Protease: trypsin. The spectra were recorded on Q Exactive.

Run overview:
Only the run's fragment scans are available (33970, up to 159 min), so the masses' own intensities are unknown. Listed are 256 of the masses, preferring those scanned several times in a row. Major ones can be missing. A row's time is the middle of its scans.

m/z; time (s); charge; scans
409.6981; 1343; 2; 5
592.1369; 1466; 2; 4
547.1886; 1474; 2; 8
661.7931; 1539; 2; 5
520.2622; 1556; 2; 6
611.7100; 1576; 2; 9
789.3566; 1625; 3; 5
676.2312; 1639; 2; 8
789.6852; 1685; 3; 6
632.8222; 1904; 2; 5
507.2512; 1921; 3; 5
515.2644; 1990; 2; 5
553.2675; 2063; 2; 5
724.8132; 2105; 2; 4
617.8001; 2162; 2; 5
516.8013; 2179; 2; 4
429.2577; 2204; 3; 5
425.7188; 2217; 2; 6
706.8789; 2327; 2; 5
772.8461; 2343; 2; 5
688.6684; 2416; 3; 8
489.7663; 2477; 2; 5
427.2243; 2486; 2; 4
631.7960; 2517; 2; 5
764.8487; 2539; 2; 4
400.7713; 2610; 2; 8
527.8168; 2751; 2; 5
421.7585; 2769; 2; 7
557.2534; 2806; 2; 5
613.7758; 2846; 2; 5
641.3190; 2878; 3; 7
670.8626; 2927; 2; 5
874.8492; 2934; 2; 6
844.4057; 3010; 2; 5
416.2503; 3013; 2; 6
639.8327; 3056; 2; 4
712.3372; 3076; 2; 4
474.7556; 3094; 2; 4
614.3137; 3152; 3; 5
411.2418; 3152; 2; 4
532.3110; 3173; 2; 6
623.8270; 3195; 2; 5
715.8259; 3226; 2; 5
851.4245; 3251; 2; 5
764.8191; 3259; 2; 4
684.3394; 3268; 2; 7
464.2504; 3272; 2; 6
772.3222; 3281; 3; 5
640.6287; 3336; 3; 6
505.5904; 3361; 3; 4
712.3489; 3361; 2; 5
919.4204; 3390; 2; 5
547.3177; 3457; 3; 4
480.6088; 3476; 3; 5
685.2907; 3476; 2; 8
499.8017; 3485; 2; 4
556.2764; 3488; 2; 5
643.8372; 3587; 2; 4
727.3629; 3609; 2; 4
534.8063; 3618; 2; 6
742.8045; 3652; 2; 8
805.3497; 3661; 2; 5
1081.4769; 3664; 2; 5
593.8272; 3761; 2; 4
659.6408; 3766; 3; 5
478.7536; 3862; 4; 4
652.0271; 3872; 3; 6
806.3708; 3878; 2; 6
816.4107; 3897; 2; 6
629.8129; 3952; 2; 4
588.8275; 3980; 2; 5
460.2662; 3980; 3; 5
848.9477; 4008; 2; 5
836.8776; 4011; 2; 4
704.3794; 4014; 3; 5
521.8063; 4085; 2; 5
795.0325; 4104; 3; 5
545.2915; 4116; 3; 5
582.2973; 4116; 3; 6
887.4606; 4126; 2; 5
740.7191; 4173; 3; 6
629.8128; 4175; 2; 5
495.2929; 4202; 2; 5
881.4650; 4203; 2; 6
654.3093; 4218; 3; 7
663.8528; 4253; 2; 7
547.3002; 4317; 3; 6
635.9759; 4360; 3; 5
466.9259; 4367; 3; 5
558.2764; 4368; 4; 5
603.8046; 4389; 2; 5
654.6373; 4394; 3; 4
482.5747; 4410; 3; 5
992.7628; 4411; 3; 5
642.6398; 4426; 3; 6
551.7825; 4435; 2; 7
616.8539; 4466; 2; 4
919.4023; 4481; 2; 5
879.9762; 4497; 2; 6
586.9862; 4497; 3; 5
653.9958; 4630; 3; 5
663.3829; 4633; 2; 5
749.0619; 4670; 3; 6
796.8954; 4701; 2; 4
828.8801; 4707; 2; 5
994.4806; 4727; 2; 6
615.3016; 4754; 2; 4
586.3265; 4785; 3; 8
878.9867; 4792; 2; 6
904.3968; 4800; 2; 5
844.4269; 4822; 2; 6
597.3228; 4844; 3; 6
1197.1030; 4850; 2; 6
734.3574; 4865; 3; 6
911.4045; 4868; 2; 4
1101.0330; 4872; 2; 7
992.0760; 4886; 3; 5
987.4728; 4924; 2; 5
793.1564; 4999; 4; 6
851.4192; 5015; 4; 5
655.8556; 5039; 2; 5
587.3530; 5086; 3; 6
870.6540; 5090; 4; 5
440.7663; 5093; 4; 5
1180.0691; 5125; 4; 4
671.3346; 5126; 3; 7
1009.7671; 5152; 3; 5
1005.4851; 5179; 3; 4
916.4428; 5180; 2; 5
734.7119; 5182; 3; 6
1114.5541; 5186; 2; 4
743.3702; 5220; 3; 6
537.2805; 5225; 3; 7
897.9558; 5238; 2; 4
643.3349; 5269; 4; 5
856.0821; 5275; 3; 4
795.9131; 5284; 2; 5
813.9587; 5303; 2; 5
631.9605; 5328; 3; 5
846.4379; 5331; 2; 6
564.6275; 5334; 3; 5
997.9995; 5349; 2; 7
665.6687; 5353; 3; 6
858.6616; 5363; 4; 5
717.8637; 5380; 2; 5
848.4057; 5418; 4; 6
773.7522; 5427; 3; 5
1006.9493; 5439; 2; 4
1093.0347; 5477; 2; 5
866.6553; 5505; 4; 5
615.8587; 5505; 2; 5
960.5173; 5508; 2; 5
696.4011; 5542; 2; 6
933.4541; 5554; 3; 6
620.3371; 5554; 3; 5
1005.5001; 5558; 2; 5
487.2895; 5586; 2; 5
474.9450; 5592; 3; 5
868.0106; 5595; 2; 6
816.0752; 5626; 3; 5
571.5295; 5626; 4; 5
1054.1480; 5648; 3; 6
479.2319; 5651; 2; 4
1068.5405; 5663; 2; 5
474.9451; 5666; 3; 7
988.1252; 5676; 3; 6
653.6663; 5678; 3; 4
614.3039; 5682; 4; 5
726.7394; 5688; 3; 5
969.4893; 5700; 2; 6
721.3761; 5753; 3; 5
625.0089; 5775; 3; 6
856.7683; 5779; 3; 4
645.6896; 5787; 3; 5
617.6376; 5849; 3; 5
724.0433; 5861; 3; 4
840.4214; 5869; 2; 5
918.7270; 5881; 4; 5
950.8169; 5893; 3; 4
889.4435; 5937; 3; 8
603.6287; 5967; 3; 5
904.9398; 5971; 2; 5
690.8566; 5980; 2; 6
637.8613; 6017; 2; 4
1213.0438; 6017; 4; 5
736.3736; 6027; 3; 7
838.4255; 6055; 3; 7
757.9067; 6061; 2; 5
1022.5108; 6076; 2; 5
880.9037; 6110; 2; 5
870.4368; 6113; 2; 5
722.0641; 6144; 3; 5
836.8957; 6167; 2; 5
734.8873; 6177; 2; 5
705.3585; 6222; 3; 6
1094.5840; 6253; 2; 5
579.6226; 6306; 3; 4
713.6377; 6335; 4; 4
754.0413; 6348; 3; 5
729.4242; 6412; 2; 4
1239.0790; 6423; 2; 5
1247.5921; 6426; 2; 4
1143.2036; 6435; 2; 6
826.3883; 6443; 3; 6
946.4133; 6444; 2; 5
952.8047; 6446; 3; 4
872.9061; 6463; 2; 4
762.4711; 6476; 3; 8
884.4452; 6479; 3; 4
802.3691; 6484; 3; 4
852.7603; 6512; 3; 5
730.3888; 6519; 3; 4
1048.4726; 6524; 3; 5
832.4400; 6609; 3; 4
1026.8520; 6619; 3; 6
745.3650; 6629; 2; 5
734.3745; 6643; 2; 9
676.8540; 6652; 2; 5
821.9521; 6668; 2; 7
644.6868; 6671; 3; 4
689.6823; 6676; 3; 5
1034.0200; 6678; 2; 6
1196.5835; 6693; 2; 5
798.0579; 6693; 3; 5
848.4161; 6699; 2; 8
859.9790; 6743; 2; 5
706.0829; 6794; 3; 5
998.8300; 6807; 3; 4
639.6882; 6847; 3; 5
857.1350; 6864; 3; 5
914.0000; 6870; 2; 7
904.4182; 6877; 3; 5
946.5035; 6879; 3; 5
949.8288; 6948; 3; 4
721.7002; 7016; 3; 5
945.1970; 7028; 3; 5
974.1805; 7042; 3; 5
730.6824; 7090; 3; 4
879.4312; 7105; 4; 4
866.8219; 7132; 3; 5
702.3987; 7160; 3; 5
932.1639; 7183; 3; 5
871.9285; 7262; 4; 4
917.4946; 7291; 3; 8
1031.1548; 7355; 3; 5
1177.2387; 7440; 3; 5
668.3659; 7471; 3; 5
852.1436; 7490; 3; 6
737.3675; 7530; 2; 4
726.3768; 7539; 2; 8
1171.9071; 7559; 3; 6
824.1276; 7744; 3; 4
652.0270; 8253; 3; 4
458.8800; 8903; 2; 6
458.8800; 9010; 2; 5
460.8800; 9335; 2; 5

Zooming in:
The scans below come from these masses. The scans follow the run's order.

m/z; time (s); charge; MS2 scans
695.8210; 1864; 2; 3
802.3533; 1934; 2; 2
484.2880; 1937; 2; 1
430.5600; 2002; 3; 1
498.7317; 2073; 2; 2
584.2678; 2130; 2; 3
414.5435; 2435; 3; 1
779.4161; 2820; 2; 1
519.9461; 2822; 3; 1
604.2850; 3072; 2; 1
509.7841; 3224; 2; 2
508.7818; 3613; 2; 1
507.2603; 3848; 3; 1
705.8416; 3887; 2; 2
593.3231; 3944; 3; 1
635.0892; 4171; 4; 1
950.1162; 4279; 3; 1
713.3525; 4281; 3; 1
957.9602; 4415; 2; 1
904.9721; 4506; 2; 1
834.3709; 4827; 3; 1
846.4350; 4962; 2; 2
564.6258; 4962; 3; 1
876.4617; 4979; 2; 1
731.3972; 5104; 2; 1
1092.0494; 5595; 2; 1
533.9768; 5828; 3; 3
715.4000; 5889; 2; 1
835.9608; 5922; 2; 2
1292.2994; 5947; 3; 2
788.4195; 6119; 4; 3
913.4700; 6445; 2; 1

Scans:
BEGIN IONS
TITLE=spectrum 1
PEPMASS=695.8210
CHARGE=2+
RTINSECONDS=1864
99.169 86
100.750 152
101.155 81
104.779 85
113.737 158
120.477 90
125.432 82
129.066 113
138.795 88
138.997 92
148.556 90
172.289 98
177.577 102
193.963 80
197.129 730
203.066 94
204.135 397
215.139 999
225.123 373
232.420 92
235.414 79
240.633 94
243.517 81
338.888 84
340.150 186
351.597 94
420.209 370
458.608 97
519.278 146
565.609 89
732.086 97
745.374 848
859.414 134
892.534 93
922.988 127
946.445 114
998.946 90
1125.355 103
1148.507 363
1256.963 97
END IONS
Peak identities:
y2 +GK: 204.135
y4 +SE: 420.209
y5 +V: 519.278
y7 +PE: 745.374
y8 +N: 859.414
y9 +S: 946.445
y11 +DS: 1148.507
b2-H2O: 225.123
b3-H2O: 340.150
a2: 215.139
DS internal: 203.066
Top candidate: EIDSSNPEVSEGK
P(correct): 0.99
Other candidates: nothing close

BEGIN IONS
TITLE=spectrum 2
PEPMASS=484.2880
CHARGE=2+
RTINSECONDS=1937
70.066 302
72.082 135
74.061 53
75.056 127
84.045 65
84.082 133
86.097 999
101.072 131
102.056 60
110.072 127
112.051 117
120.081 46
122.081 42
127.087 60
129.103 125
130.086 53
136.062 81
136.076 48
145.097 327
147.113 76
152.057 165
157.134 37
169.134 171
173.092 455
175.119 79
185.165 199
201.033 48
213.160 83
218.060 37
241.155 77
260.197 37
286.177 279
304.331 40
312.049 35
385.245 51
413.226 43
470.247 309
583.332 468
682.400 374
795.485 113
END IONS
Peak identities:
y1 +R: 175.119
y4 +ASH: 470.247
y5 +L: 583.332
y6 +V: 682.400
y7 +L: 795.485
b2 +TA: 173.092
b3 +L: 286.177
b4 +V: 385.245
a1: 74.061
a2: 145.097
LV-CO internal: 185.165
LV internal: 213.160
Imm-V: 72.082
Imm-L/I: 86.097
Imm-H: 110.072
Top candidate: TALVLASHR
P(correct): 0.99
Other candidates: nothing close

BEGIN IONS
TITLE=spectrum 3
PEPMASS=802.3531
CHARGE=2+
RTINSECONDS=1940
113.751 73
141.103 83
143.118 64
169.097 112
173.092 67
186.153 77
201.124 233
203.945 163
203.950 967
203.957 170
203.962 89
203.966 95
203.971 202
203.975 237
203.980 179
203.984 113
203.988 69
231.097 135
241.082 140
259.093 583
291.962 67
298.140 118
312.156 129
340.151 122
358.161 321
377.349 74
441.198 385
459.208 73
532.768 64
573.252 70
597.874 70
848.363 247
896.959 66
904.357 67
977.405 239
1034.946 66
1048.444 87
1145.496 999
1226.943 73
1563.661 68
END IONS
Peak identities:
y8: 848.363
y9 +E: 977.405
y10 +A: 1048.444
y11 +P: 1145.496
y11++: 573.252
b2 +EE: 259.093
b3 +V: 358.161
b4 +T: 459.208
b2-H2O: 241.082
b3-H2O: 340.151
b4-H2O: 441.198
a2: 231.097
PA-CO internal: 141.103
PA internal: 169.097
VT internal: 201.124
PAE internal: 298.140
Top candidate: EEVTPAEGGEEAEEK
P(correct): 0.90
Other candidates: nothing close

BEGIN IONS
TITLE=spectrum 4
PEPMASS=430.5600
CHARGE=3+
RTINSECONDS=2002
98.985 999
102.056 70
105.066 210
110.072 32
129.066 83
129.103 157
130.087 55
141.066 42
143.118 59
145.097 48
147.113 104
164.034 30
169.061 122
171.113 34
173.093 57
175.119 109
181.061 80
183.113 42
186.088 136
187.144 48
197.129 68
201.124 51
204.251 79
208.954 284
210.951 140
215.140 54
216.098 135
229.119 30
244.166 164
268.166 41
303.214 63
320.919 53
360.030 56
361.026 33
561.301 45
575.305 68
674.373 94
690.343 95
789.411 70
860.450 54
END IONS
Peak identities:
y1 +R: 175.119
y2 +K: 303.214
y4 +EE: 561.301
y5 +E: 690.343
y6 +V: 789.411
y7 +A: 860.450
b2 +SQ: 216.098
Imm-E: 102.056
Top candidate: SQLTAVEEEKR
P(correct): 0.90
Other candidates: nothing close

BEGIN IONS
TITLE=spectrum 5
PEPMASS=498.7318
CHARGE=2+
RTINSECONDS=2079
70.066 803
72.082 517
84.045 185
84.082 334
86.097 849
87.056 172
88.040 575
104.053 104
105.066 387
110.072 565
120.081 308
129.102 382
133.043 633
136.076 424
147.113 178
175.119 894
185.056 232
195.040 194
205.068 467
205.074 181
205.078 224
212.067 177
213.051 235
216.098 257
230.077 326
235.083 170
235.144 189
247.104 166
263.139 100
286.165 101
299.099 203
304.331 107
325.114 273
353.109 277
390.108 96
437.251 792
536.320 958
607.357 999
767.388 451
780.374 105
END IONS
Peak identities:
y1 +R: 175.119
y3 +YV: 437.251
y4 +V: 536.320
y5 +A: 607.357
y6 +C(cam): 767.388
b2 +DN: 230.077
b3 +C(cam): 390.108
b2-H2O: 212.067
b2-NH3: 213.051
a1: 88.040
VY-CO internal: 235.144
VY internal: 263.139
Imm-V: 72.082
Imm-N: 87.056
Imm-C(cam): 133.043
Imm-Y: 136.076
Top candidate: DNC(cam)AVYVR
P(correct): 0.99
Other candidates: nothing close

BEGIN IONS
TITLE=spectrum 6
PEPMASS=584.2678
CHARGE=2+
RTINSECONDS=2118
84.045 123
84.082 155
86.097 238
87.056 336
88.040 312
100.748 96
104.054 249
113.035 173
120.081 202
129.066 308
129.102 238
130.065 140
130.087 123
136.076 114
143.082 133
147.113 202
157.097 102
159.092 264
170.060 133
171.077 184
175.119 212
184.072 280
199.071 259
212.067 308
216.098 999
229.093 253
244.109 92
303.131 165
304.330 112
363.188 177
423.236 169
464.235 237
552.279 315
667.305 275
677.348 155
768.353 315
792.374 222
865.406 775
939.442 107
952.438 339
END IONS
Peak identities:
y1 +R: 175.119
y3 +TF: 423.236
y4 +E: 552.279
y5 +D: 667.305
y6 +T: 768.353
y7 +P: 865.406
y8 +S: 952.438
b2 +TN: 216.098
b3 +S: 303.131
b2-NH3: 199.071
Imm-E-H2O: 84.045
Imm-N: 87.056
Imm-D: 88.040
Imm-F: 120.081
Top candidate: TNSPTDETFR
P(correct): 0.99
Other candidates: nothing close
Probable second peptide in the scan: NNFDNVTSEK, 2+, precursor 584.27. Ions: y1 147.113, b2 229.093, y3 363.188, y4 464.235, y6 677.348, y7 792.374, y8 939.442

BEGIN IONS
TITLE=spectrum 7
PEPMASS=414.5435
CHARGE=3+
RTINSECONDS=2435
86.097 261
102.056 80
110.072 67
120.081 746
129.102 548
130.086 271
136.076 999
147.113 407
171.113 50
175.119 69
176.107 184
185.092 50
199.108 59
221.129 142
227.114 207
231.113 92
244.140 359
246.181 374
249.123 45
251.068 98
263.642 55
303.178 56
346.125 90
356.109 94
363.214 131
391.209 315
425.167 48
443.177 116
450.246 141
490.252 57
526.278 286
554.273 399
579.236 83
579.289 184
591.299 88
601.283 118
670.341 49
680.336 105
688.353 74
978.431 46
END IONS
Peak identities:
y1 +K: 147.113
y2 +V: 246.181
y4 +ED: 490.252
y5 +T: 591.299
y6 +P: 688.353
b2 +SR: 244.140
b3 +F: 391.209
b4 +Y: 554.273
y1-H2O: 129.102
y1-NH3: 130.086
y6-H2O: 670.341
b2-NH3: 227.114
b8-H2O: 978.431
a3: 363.214
a4: 526.278
PT-CO internal: 171.113
PT internal: 199.108
TED internal: 346.125
PTED internal: 443.177
Imm-E: 102.056
Imm-F: 120.081
Imm-Y: 136.076
Top candidate: SRFYPTEDVK
P(correct): 0.99
Other candidates: nothing close

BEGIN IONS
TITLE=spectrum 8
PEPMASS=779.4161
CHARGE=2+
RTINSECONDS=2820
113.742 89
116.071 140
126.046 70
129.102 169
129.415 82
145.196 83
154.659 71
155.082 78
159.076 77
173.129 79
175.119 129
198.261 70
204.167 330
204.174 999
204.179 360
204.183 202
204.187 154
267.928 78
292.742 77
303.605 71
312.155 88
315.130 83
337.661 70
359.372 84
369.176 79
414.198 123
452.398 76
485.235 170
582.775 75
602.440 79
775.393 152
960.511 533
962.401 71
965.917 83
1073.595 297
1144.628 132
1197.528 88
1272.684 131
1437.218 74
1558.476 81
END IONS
Peak identities:
y1 +R: 175.119
y6: 775.393
y8 +GK: 960.511
y9 +L: 1073.595
y10 +A: 1144.628
y12 +GA: 1272.684
b5: 414.198
b6 +A: 485.235
a2: 159.076
Top candidate: ADVGAALGKEEIQTR
P(correct): 0.90
Other candidates: nothing close

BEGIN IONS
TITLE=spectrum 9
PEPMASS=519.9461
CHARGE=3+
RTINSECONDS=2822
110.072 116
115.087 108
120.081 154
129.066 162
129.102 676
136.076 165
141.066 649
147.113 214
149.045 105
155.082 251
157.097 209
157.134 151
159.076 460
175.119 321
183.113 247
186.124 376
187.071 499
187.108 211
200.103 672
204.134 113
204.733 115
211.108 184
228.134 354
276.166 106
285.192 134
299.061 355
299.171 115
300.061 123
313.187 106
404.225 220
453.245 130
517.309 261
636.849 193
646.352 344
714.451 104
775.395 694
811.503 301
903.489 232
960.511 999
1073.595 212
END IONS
The same neutral mass as scan 8, at another charge and at about the same time. Shared peaks include that scan's y1, y6, y8 and y9.
Peak identities:
y1 +R: 175.119
y2 +T: 276.166
y3 +Q: 404.225
y4 +I: 517.309
y5 +E: 646.352
y6 +E: 775.395
y7 +K: 903.489
y8 +G: 960.511
y9 +L: 1073.595
y12++ +GAA: 636.849
b2 +AD: 187.071
a2: 159.076
GA internal: 129.066
VG-CO internal: 129.102
VG internal: 157.097
GK internal: 186.124
GAA internal: 200.103
VGA internal: 228.134
VGAA internal: 299.171
GAAL internal: 313.187
Top candidate: ADVGAALGKEEIQTR
P(correct): 0.99
Other candidates: nothing close

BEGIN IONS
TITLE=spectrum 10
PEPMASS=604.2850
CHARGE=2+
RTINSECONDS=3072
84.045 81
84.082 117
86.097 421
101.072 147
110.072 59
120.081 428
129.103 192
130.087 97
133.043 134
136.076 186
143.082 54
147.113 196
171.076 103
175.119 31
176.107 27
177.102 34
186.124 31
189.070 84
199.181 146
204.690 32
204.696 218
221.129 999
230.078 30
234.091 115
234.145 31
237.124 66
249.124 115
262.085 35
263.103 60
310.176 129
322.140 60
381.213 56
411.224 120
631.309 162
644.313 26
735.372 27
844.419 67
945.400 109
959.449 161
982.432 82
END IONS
Peak identities:
y1 +K: 147.113
y2 +Y: 310.176
y3 +T: 411.224
y5 +GY: 631.309
y7 +NV: 844.419
y8 +D: 959.449
b2 +TF: 249.124
y1-H2O: 129.103
y1-NH3: 130.087
a2: 221.129
DN internal: 230.078
FD internal: 263.103
GYT internal: 322.140
Imm-K-NH3: 84.082
Imm-F: 120.081
Imm-Y: 136.076
Top candidate: TFDNVGYTYK
P(correct): 0.99
Other candidates: nothing close

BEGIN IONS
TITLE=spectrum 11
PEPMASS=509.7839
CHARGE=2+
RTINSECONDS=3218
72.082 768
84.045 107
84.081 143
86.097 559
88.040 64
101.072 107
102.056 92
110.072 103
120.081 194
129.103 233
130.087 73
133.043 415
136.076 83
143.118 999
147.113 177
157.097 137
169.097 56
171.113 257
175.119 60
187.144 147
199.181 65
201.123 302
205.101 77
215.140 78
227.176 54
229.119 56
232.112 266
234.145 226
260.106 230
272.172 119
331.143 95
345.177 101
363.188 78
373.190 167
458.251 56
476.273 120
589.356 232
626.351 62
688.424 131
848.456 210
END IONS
Peak identities:
y1 +K: 147.113
y2 +S: 234.145
y3 +E: 363.188
y4 +L: 476.273
y5 +L: 589.356
y6 +V: 688.424
y7 +C(cam): 848.456
b2 +AV: 171.113
b3 +C(cam): 331.143
y1-H2O: 129.103
y1-NH3: 130.087
y3-H2O: 345.177
a2: 143.118
LL-CO internal: 199.181
LL internal: 227.176
VC(cam)-CO internal: 232.112
VC(cam) internal: 260.106
C(cam)VL internal: 373.190
Imm-V: 72.082
Imm-E-H2O: 84.045
Imm-K-NH3: 84.081
Imm-L/I: 86.097
Imm-E: 102.056
Imm-C(cam): 133.043
Top candidate: AVC(cam)VLLESK
P(correct): 0.99
Other candidates: nothing close

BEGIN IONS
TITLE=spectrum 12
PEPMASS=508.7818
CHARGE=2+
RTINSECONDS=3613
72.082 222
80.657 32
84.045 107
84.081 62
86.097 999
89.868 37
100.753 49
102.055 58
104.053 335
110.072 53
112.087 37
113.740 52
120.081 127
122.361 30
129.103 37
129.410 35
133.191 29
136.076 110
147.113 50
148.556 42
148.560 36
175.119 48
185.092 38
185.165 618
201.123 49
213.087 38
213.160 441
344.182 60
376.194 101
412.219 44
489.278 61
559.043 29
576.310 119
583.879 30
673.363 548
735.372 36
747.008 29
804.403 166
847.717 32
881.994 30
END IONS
Peak identities:
y1 +R: 175.119
y4 +GSG: 376.194
y5 +L: 489.278
y6 +S: 576.310
y7 +P: 673.363
y8 +M: 804.403
b2 +LV: 213.160
a2: 185.165
PS internal: 185.092
SL internal: 201.123
Imm-V: 72.082
Imm-L/I: 86.097
Imm-M: 104.053
Imm-R-NH3: 112.087
Top candidate: LVMPSLGSGR
P(correct): 0.99
Other candidates: nothing close

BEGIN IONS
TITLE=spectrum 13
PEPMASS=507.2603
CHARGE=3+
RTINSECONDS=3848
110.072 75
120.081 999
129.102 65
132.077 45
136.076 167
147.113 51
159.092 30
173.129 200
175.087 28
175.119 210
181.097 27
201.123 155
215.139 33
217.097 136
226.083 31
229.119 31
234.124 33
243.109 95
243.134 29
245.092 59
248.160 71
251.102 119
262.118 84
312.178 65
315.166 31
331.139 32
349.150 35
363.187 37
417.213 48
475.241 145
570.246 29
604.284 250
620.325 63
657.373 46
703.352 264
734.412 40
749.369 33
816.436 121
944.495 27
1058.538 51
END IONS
Peak identities:
y1 +R: 175.119
y2 +H: 312.178
y3 +Y: 475.241
y4 +E: 604.284
y5 +V: 703.352
y6 +L: 816.436
y7 +Q: 944.495
y8 +N: 1058.538
b2 +FN: 262.118
b3 +S: 349.150
b2-NH3: 245.092
b3-H2O: 331.139
a2: 234.124
SL-CO internal: 173.129
SL internal: 201.123
VE internal: 229.119
NQ internal: 243.109
NSL internal: 315.166
Imm-H: 110.072
Imm-F: 120.081
Imm-Y: 136.076
Top candidate: FNSLNQLVEYHR
P(correct): 0.99
Other candidates: nothing close

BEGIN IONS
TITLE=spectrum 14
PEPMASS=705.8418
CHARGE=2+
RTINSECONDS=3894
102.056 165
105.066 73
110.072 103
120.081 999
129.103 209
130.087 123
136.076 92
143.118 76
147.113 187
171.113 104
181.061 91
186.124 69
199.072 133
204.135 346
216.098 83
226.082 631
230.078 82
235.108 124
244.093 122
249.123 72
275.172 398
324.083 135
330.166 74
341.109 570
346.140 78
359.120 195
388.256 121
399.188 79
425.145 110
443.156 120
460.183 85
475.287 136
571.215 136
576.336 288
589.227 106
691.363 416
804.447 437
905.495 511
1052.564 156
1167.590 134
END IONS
Peak identities:
y1 +K: 147.113
y2 +G: 204.135
y3 +A: 275.172
y4 +L: 388.256
y5 +S: 475.287
y6 +T: 576.336
y7 +D: 691.363
y8 +L: 804.447
y9 +T: 905.495
y10 +F: 1052.564
y11 +D: 1167.590
b2 +EN: 244.093
b3 +D: 359.120
y1-H2O: 129.103
y1-NH3: 130.087
y2-H2O: 186.124
b2-H2O: 226.082
b3-H2O: 341.109
b5-H2O: 589.227
a1: 102.056
a2: 216.098
ND internal: 230.078
FT internal: 249.123
TLD internal: 330.166
Imm-F: 120.081
Top candidate: ENDFTLDTSLAGK
P(correct): 0.99
Other candidates: nothing close

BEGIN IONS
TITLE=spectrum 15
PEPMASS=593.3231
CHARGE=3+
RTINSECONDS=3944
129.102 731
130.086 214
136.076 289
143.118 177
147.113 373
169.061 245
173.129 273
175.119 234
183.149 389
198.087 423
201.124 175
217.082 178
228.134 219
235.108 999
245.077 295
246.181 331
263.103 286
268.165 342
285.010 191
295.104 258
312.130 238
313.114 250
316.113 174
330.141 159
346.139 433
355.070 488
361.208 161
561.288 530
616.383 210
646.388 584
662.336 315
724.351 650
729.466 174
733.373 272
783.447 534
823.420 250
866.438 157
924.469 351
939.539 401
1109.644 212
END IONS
Peak identities:
y1 +K: 147.113
y2 +V: 246.181
y3 +D: 361.208
y5 +AE: 561.288
y6 +T: 662.336
y7 +A: 733.373
b6: 616.383
b7 +L: 729.466
y1-H2O: 129.102
y1-NH3: 130.086
Top candidate: KIFIGGLADEATAEDVK as its M+1 isotope
P(correct): 0.90
Other candidates: nothing close

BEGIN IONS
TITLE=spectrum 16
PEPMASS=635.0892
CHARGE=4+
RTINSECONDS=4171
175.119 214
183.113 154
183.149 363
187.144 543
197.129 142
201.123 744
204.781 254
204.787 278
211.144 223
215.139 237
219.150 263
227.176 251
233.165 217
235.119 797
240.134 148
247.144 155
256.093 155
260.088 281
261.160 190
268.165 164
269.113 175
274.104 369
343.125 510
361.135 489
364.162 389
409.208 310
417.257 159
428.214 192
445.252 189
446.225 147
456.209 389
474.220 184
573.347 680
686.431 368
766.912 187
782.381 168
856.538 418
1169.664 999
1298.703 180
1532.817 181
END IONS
Peak identities:
y3 +NRK: 417.257
y5 +GV: 573.347
y6 +I: 686.431
y8 +GI: 856.538
y11 +PTD: 1169.664
y12 +E: 1298.703
y14 +PH: 1532.817
y14++: 766.912
b2 +IS: 201.123
b5 +GDT: 474.220
b2-H2O: 183.113
b3-H2O: 240.134
b5-H2O: 456.209
a5: 446.225
GDT-H2O internal: 256.093
SGD internal: 260.088
GDT internal: 274.104
SGDT internal: 361.135
PHE internal: 364.162
Top candidate: ISGDTIFVTAPHEPTDGIIGVNRK
P(correct): 0.90
Other candidates: nothing close

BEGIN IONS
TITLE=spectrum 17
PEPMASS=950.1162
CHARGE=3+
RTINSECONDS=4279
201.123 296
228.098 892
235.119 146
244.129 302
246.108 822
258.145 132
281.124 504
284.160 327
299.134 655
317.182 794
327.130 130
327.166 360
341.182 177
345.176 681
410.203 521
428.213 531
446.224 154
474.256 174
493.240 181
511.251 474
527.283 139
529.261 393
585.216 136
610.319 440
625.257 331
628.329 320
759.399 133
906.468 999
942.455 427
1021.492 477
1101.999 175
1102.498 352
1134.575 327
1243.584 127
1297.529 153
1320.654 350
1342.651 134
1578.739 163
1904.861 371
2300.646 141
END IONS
Peak identities:
y4: 474.256
y6 +RE: 759.399
y7 +F: 906.468
y8 +D: 1021.492
y8++: 511.251
y9 +I: 1134.575
y10 +W: 1320.654
y12 +EE: 1578.739
y15 +PND: 1904.861
y18++ +PSN: 1101.999
b3 +TSG: 246.108
b4 +V: 345.176
b5 +T: 446.224
y2-H2O: 258.145
y21-H2O++: 1243.584
b3-H2O: 228.098
b4-H2O: 327.166
b5-H2O: 428.213
b6-H2O: 529.261
b7-H2O: 628.329
a4: 317.182
VT internal: 201.123
SGV internal: 244.129
PSN-H2O internal: 281.124
VPS internal: 284.160
PSN internal: 299.134
PND internal: 327.130
PNDEE internal: 585.216
PSNPND internal: 625.257
y18++ isotope: 1102.498
Top candidate: TSGVTTVPSNPNDEEWIDFREPTEK
P(correct): 0.99
Other candidates: nothing close

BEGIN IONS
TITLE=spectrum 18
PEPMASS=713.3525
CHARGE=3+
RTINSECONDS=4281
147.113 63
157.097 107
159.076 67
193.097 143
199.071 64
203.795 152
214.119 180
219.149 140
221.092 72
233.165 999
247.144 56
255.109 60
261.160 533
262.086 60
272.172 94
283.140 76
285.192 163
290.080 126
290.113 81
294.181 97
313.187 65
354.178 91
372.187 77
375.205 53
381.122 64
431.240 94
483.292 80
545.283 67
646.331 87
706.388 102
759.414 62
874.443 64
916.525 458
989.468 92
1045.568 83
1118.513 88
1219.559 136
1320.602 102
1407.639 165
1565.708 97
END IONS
Peak identities:
y1 +K: 147.113
y2 +F: 294.181
y3 +H: 431.240
y4 +N: 545.283
y5 +T: 646.331
y6 +L: 759.414
y7 +D: 874.443
y8 +D: 989.468
y9 +E: 1118.513
y10 +T: 1219.559
y11 +T: 1320.602
y12 +S: 1407.639
y14 +SA: 1565.708
b2 +IF: 261.160
a2: 233.165
VG internal: 157.097
SA internal: 159.076
VGG internal: 214.119
FV-CO internal: 219.149
FV internal: 247.144
VGGV internal: 313.187
Top candidate: IFVGGVSASTTEDDLTNHFK
P(correct): 0.99
Other candidates: nothing close
Probable second peptide in the scan: GYC(cam)EPISFTVPR, 2+, precursor 713.35. Ions: b2 221.092, y2 272.172, b3 381.122, y6 706.388, y8 916.525, y9 1045.568

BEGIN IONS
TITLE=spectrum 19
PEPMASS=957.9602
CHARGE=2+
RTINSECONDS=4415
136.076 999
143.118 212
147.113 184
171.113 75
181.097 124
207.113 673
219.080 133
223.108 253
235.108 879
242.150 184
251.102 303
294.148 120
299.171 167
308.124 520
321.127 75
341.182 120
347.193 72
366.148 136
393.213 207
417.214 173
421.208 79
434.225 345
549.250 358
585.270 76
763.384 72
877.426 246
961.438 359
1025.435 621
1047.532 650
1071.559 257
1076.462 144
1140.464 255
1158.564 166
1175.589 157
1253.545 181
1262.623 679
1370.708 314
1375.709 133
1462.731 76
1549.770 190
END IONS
Peak identities:
y1 +K: 147.113
y3 +AE: 347.193
y4 +S: 434.225
y5 +D: 549.250
y7 +TI: 763.384
y8 +N: 877.426
y10 +GL: 1047.532
y11 +Q: 1175.589
y12 +S: 1262.623
y13 +L: 1375.709
y14 +S: 1462.731
y15 +S: 1549.770
b2 +AY: 235.108
b3 +M: 366.148
y11-NH3: 1158.564
a2: 207.113
GL-CO internal: 143.118
GL internal: 171.113
MS internal: 219.080
QGL internal: 299.171
Imm-Y: 136.076
Top candidate: AYMSSLSQGLNTIDSAEK
P(correct): 0.99
Other candidates: nothing close

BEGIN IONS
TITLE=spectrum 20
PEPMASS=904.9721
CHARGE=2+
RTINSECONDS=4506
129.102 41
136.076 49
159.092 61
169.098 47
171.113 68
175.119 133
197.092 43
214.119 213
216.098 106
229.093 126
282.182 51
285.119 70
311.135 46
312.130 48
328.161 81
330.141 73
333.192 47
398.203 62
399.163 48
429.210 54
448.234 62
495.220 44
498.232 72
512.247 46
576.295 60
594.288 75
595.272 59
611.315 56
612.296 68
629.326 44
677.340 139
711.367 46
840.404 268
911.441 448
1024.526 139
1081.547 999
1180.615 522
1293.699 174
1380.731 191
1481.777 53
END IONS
Peak identities:
y1 +R: 175.119
y3 +C(cam)L: 448.234
y4 +Q: 576.295
y5 +T: 677.340
y6 +Y: 840.404
y7 +A: 911.441
y8 +L: 1024.526
y9 +G: 1081.547
y10 +V: 1180.615
y11 +L: 1293.699
y12 +S: 1380.731
y13 +T: 1481.777
b2 +VN: 214.119
b3 +N: 328.161
b4 +T: 429.210
b6 +SL: 629.326
b2-NH3: 197.092
b3-NH3: 311.135
b5-H2O: 498.232
b6-H2O: 611.315
b6-NH3: 612.296
b7-NH3: 711.367
GL internal: 171.113
NT internal: 216.098
NN internal: 229.093
NNT-H2O internal: 312.130
NNT internal: 330.141
Imm-Y: 136.076
Top candidate: VNNTSLVGLAYTQC(cam)LR
P(correct): 0.99
Other candidates: nothing close

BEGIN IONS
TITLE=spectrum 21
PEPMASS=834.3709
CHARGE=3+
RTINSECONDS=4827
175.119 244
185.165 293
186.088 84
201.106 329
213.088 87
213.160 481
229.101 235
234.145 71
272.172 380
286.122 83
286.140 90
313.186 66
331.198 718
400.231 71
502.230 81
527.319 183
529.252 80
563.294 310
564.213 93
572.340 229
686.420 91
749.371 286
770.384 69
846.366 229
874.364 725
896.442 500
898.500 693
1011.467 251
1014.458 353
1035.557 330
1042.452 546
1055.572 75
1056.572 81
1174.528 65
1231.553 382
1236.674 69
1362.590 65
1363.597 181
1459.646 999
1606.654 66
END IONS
Peak identities:
y1 +R: 175.119
y2 +P: 272.172
y3 +Q: 400.231
y4 +Y: 563.294
y5 +W: 749.371
y6 +F: 896.442
y7 +D: 1011.467
y8 +Y: 1174.528
y9 +G: 1231.553
y10 +M: 1362.590
y11 +P: 1459.646
b4: 529.252
b7 +C(cam)GQ: 874.364
b9 +PA: 1042.452
a7: 846.366
a9: 1014.458
GQ internal: 186.088
PM-CO internal: 201.106
PM internal: 229.101
PMG internal: 286.122
PMGYD internal: 564.213
Top candidate: GRWEC(cam)GQPAPMGYDFWYQPR
P(correct): 0.99
Other candidates: nothing close

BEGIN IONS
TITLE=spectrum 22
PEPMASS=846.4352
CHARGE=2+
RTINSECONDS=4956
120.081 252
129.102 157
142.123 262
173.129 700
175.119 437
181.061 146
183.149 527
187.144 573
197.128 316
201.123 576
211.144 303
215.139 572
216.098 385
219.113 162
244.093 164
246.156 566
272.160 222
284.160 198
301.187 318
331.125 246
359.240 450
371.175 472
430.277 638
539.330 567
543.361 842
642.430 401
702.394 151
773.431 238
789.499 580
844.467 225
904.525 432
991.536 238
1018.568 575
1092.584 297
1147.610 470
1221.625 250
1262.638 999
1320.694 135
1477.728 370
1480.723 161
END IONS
Peak identities:
y1 +R: 175.119
y2 +A: 246.156
y3 +L: 359.240
y4 +A: 430.277
y5 +L: 543.361
y6 +V: 642.430
y7 +F: 789.499
y8 +D: 904.525
y9 +N: 1018.568
y10 +E: 1147.610
y11 +D: 1262.638
y13 +SQ: 1477.728
b2 +IT: 215.139
b2-H2O: 197.128
b3-H2O: 284.160
a2: 187.144
SQ internal: 216.098
QD internal: 244.093
SQD internal: 331.125
Imm-F: 120.081
Top candidate: ITSQDENDFVLALAR
P(correct): 0.99
Other candidates: nothing close

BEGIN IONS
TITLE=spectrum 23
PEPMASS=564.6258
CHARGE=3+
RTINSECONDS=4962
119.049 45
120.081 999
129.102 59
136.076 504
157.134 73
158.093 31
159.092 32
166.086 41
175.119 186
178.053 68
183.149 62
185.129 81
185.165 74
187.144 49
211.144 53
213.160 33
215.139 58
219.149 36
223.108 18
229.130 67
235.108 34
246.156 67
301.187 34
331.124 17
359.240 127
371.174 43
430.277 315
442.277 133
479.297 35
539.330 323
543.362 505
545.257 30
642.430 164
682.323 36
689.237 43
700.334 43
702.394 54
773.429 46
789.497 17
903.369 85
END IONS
The same neutral mass as scan 22, in a different charge state and at about the same time. The peaks in common include that scan's b2, y1, y2, y3, y4, y5, y6 and y7.
Peak identities:
y1 +R: 175.119
y2 +A: 246.156
y3 +L: 359.240
y4 +A: 430.277
y5 +L: 543.362
y6 +V: 642.430
y7 +F: 789.497
b2 +IT: 215.139
b5 +SQD: 545.257
b8 +END: 903.369
y1-NH3: 158.093
y2-NH3: 229.130
a2: 187.144
LA-CO internal: 157.134
LA internal: 185.129
VL-CO internal: 185.165
VL internal: 213.160
SQD internal: 331.124
Imm-F: 120.081
Top candidate: ITSQDENDFVLALAR
P(correct): 0.99
Other candidates: nothing close

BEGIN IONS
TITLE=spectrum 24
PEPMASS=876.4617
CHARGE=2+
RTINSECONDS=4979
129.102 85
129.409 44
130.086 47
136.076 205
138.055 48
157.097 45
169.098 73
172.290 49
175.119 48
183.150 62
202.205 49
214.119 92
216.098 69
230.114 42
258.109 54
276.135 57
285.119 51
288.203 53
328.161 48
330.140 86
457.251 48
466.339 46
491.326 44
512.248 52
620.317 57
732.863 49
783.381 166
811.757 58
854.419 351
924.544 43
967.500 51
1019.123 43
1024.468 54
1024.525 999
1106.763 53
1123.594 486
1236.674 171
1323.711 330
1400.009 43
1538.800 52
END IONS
Relative to scan 20, the neutral mass is about 57.02 Da lighter. Recurring here: that scan's b2, b3 and y1. Moved by the same mass: scan 20's y5 to 620.317, y6 to 783.381, y7 to 854.419, y8 to 967.500, y9 to 1024.525.
Peak identities:
y1 +R: 175.119
y2 +L: 288.203
y5 +TQC: 620.317
y6 +Y: 783.381
y7 +A: 854.419
y8 +L: 967.500
y9 +G: 1024.525
y10 +V: 1123.594
y11 +L: 1236.674
y12 +S: 1323.711
y14 +NT: 1538.800
b2 +VN: 214.119
b3 +N: 328.161
VG-CO internal: 129.102
VG internal: 157.097
NT internal: 216.098
TQ internal: 230.114
NNT internal: 330.140
Imm-Y: 136.076
Top candidate: VNNTSLVGLAYTQCLR
P(correct): 0.99
Other candidates: nothing close

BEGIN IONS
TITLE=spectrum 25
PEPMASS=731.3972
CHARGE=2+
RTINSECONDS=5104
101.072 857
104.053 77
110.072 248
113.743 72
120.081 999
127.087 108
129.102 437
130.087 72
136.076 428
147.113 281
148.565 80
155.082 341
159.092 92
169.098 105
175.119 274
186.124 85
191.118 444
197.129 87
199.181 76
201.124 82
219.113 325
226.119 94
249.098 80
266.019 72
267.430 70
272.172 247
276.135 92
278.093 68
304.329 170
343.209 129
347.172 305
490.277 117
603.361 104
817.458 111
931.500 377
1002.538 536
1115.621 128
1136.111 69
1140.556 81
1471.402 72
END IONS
Peak identities:
y1 +R: 175.119
y2 +P: 272.172
y3 +A: 343.209
y4 +F: 490.277
y5 +L: 603.361
y7 +DV: 817.458
y8 +N: 931.500
y9 +A: 1002.538
y10 +I: 1115.621
b2 +AF: 219.113
b3 +Q: 347.172
a2: 191.118
AP internal: 169.098
FQ internal: 276.135
Imm-Q: 101.072
Imm-F: 120.081
Top candidate: AFQIANDVLFAPR
P(correct): 0.99
Other candidates: nothing close

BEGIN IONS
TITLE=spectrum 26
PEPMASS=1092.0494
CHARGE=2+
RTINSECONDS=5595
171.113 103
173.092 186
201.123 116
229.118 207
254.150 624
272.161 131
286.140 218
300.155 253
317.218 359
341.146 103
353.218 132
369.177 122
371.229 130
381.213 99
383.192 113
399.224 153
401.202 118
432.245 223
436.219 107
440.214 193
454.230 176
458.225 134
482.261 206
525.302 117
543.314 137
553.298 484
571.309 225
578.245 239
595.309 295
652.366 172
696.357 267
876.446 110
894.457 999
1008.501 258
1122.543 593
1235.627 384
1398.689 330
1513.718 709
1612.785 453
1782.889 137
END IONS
Peak identities: no ion series assigned
Top candidate: unassigned

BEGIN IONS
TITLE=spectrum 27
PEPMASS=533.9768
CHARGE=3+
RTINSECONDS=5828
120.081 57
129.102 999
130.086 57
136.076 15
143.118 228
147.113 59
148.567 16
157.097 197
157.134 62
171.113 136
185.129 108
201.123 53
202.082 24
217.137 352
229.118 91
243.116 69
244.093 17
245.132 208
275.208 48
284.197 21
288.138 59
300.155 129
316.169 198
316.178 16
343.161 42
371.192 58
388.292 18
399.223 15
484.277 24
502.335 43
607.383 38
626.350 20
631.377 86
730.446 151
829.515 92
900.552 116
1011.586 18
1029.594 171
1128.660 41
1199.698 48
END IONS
Peak identities:
y1 +K: 147.113
y2 +K: 275.208
y3 +L: 388.292
y4 +N: 502.335
y5 +E: 631.377
y6 +V: 730.446
y7 +V: 829.515
y8 +A: 900.552
y9 +E: 1029.594
y10 +V: 1128.660
y11 +A: 1199.698
b2 +GV: 157.097
b3 +M: 288.138
y1-NH3: 130.086
y9-H2O: 1011.586
a2: 129.102
AV-CO internal: 143.118
LA-CO internal: 157.134
AV internal: 171.113
LA internal: 185.129
VE-CO internal: 201.123
ML-CO internal: 217.137
VE internal: 229.118
EN internal: 244.093
ML internal: 245.132
LAV internal: 284.197
AVE internal: 300.155
MLA internal: 316.169
VEN internal: 343.161
AVEA internal: 371.192
VEAV internal: 399.223
Top candidate: GVMLAVEAVVENLKK
P(correct): 0.99
Other candidates: nothing close

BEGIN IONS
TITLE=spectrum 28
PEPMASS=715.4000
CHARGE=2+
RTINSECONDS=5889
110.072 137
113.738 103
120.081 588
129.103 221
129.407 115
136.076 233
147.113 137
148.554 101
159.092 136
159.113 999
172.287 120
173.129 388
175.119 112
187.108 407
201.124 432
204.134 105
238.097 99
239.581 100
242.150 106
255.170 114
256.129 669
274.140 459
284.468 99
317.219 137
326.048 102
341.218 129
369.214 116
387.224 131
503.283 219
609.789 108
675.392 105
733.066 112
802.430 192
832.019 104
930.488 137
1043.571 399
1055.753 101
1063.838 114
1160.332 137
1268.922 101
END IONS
Peak identities:
y1 +K: 147.113
y2 +G: 204.134
y3 +L: 317.219
y5 +AD: 503.283
y8 +DAI: 802.430
y9 +Q: 930.488
y10 +L: 1043.571
b2 +SV: 187.108
b3 +S: 274.140
b4 +L: 387.224
y1-H2O: 129.103
b3-H2O: 256.129
b4-H2O: 369.214
a2: 159.113
SL-CO internal: 173.129
SL internal: 201.124
LQ internal: 242.150
Top candidate: SVSLLQDAIADLGK
P(correct): 0.99
Other candidates: nothing close

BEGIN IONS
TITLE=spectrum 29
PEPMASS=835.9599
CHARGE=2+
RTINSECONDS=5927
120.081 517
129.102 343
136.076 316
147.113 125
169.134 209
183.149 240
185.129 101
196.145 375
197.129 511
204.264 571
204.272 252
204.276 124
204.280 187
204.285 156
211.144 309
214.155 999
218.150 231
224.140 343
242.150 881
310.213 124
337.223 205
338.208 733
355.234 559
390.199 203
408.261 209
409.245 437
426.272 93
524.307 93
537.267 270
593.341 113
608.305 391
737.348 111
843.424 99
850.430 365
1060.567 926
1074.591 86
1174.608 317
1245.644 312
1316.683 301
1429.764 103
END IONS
Peak identities:
y1 +K: 147.113
y2 +A: 218.150
y4 +GN(deam): 390.199
y5 +F: 537.267
y6 +A: 608.305
y7 +E: 737.348
y8 +L: 850.430
y10 +PI: 1060.567
y11 +N: 1174.608
y12 +A: 1245.644
y13 +A: 1316.683
y14 +L: 1429.764
b2 +QL: 242.150
b3 +L: 355.234
b4 +A: 426.272
y1-H2O: 129.102
b2-H2O: 224.140
b3-H2O: 337.223
b3-NH3: 338.208
b4-H2O: 408.261
b4-NH3: 409.245
b6-H2O: 593.341
a2: 214.155
PI-CO internal: 183.149
LA internal: 185.129
PI internal: 211.144
PILEA internal: 524.307
Imm-F: 120.081
Top candidate: QLLAANPILEAFGN(deam)AK
P(correct): 0.95
Other candidates: nothing close

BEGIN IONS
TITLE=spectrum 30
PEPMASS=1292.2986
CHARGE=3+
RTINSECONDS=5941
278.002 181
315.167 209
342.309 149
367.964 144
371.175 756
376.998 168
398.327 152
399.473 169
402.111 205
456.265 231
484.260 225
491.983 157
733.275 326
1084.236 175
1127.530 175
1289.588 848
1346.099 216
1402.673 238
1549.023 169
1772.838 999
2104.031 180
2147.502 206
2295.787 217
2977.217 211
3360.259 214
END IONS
Peak identities: no ion series assigned
Top candidate: no peptide assigned

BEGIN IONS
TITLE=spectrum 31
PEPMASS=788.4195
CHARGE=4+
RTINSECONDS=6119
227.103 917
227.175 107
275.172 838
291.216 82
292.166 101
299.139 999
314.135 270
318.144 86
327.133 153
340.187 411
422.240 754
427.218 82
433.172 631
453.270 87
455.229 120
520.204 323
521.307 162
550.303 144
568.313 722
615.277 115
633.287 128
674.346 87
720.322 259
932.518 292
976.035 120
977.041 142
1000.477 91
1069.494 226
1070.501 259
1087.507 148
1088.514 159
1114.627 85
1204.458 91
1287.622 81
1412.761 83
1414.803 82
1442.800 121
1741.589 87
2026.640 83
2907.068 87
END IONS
Peak identities: no ion series assigned
Top candidate: unassigned

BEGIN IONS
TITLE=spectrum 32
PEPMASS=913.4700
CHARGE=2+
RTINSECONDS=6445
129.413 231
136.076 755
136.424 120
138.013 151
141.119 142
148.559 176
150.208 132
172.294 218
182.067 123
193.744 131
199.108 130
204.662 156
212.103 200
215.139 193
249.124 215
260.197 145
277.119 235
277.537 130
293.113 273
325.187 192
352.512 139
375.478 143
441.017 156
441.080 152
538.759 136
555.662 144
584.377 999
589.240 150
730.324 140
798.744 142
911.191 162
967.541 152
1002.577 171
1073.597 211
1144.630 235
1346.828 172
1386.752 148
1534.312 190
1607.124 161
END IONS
Peak identities:
y2 +LK: 260.197
y5 +PNI: 584.377
y9: 1073.597
y10 +A: 1144.630
y12 +EI: 1386.752
b2 +EF: 277.119
a2: 249.124
IPN internal: 325.187
Imm-Y: 136.076
Top candidate: EFYEIANDFIPNILK
P(correct): 0.90
Other candidates: nothing close

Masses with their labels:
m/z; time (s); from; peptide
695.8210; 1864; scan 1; EIDSSNPEVSEGK
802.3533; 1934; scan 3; EEVTPAEGGEEAEEK
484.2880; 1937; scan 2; TALVLASHR
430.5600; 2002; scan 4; SQLTAVEEEKR
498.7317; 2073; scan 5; DNC(cam)AVYVR
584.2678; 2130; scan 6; TNSPTDETFR
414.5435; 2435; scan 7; SRFYPTEDVK
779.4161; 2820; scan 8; ADVGAALGKEEIQTR
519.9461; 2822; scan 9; ADVGAALGKEEIQTR
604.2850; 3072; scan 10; TFDNVGYTYK
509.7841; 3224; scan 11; AVC(cam)VLLESK
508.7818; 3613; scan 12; LVMPSLGSGR
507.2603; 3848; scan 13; FNSLNQLVEYHR
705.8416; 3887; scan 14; ENDFTLDTSLAGK
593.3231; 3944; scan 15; KIFIGGLADEATAEDVK as its M+1 isotope
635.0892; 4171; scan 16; ISGDTIFVTAPHEPTDGIIGVNRK
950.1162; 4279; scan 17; TSGVTTVPSNPNDEEWIDFREPTEK
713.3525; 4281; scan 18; IFVGGVSASTTEDDLTNHFK
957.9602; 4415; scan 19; AYMSSLSQGLNTIDSAEK
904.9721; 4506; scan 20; VNNTSLVGLAYTQC(cam)LR
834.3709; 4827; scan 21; GRWEC(cam)GQPAPMGYDFWYQPR
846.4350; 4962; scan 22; ITSQDENDFVLALAR
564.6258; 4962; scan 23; ITSQDENDFVLALAR
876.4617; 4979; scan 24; VNNTSLVGLAYTQCLR
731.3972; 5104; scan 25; AFQIANDVLFAPR
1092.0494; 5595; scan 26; not assigned
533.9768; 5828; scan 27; GVMLAVEAVVENLKK
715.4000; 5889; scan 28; SVSLLQDAIADLGK
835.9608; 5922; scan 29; QLLAANPILEAFGN(deam)AK
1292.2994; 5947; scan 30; not assigned
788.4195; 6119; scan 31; not assigned
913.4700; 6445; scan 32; EFYEIANDFIPNILK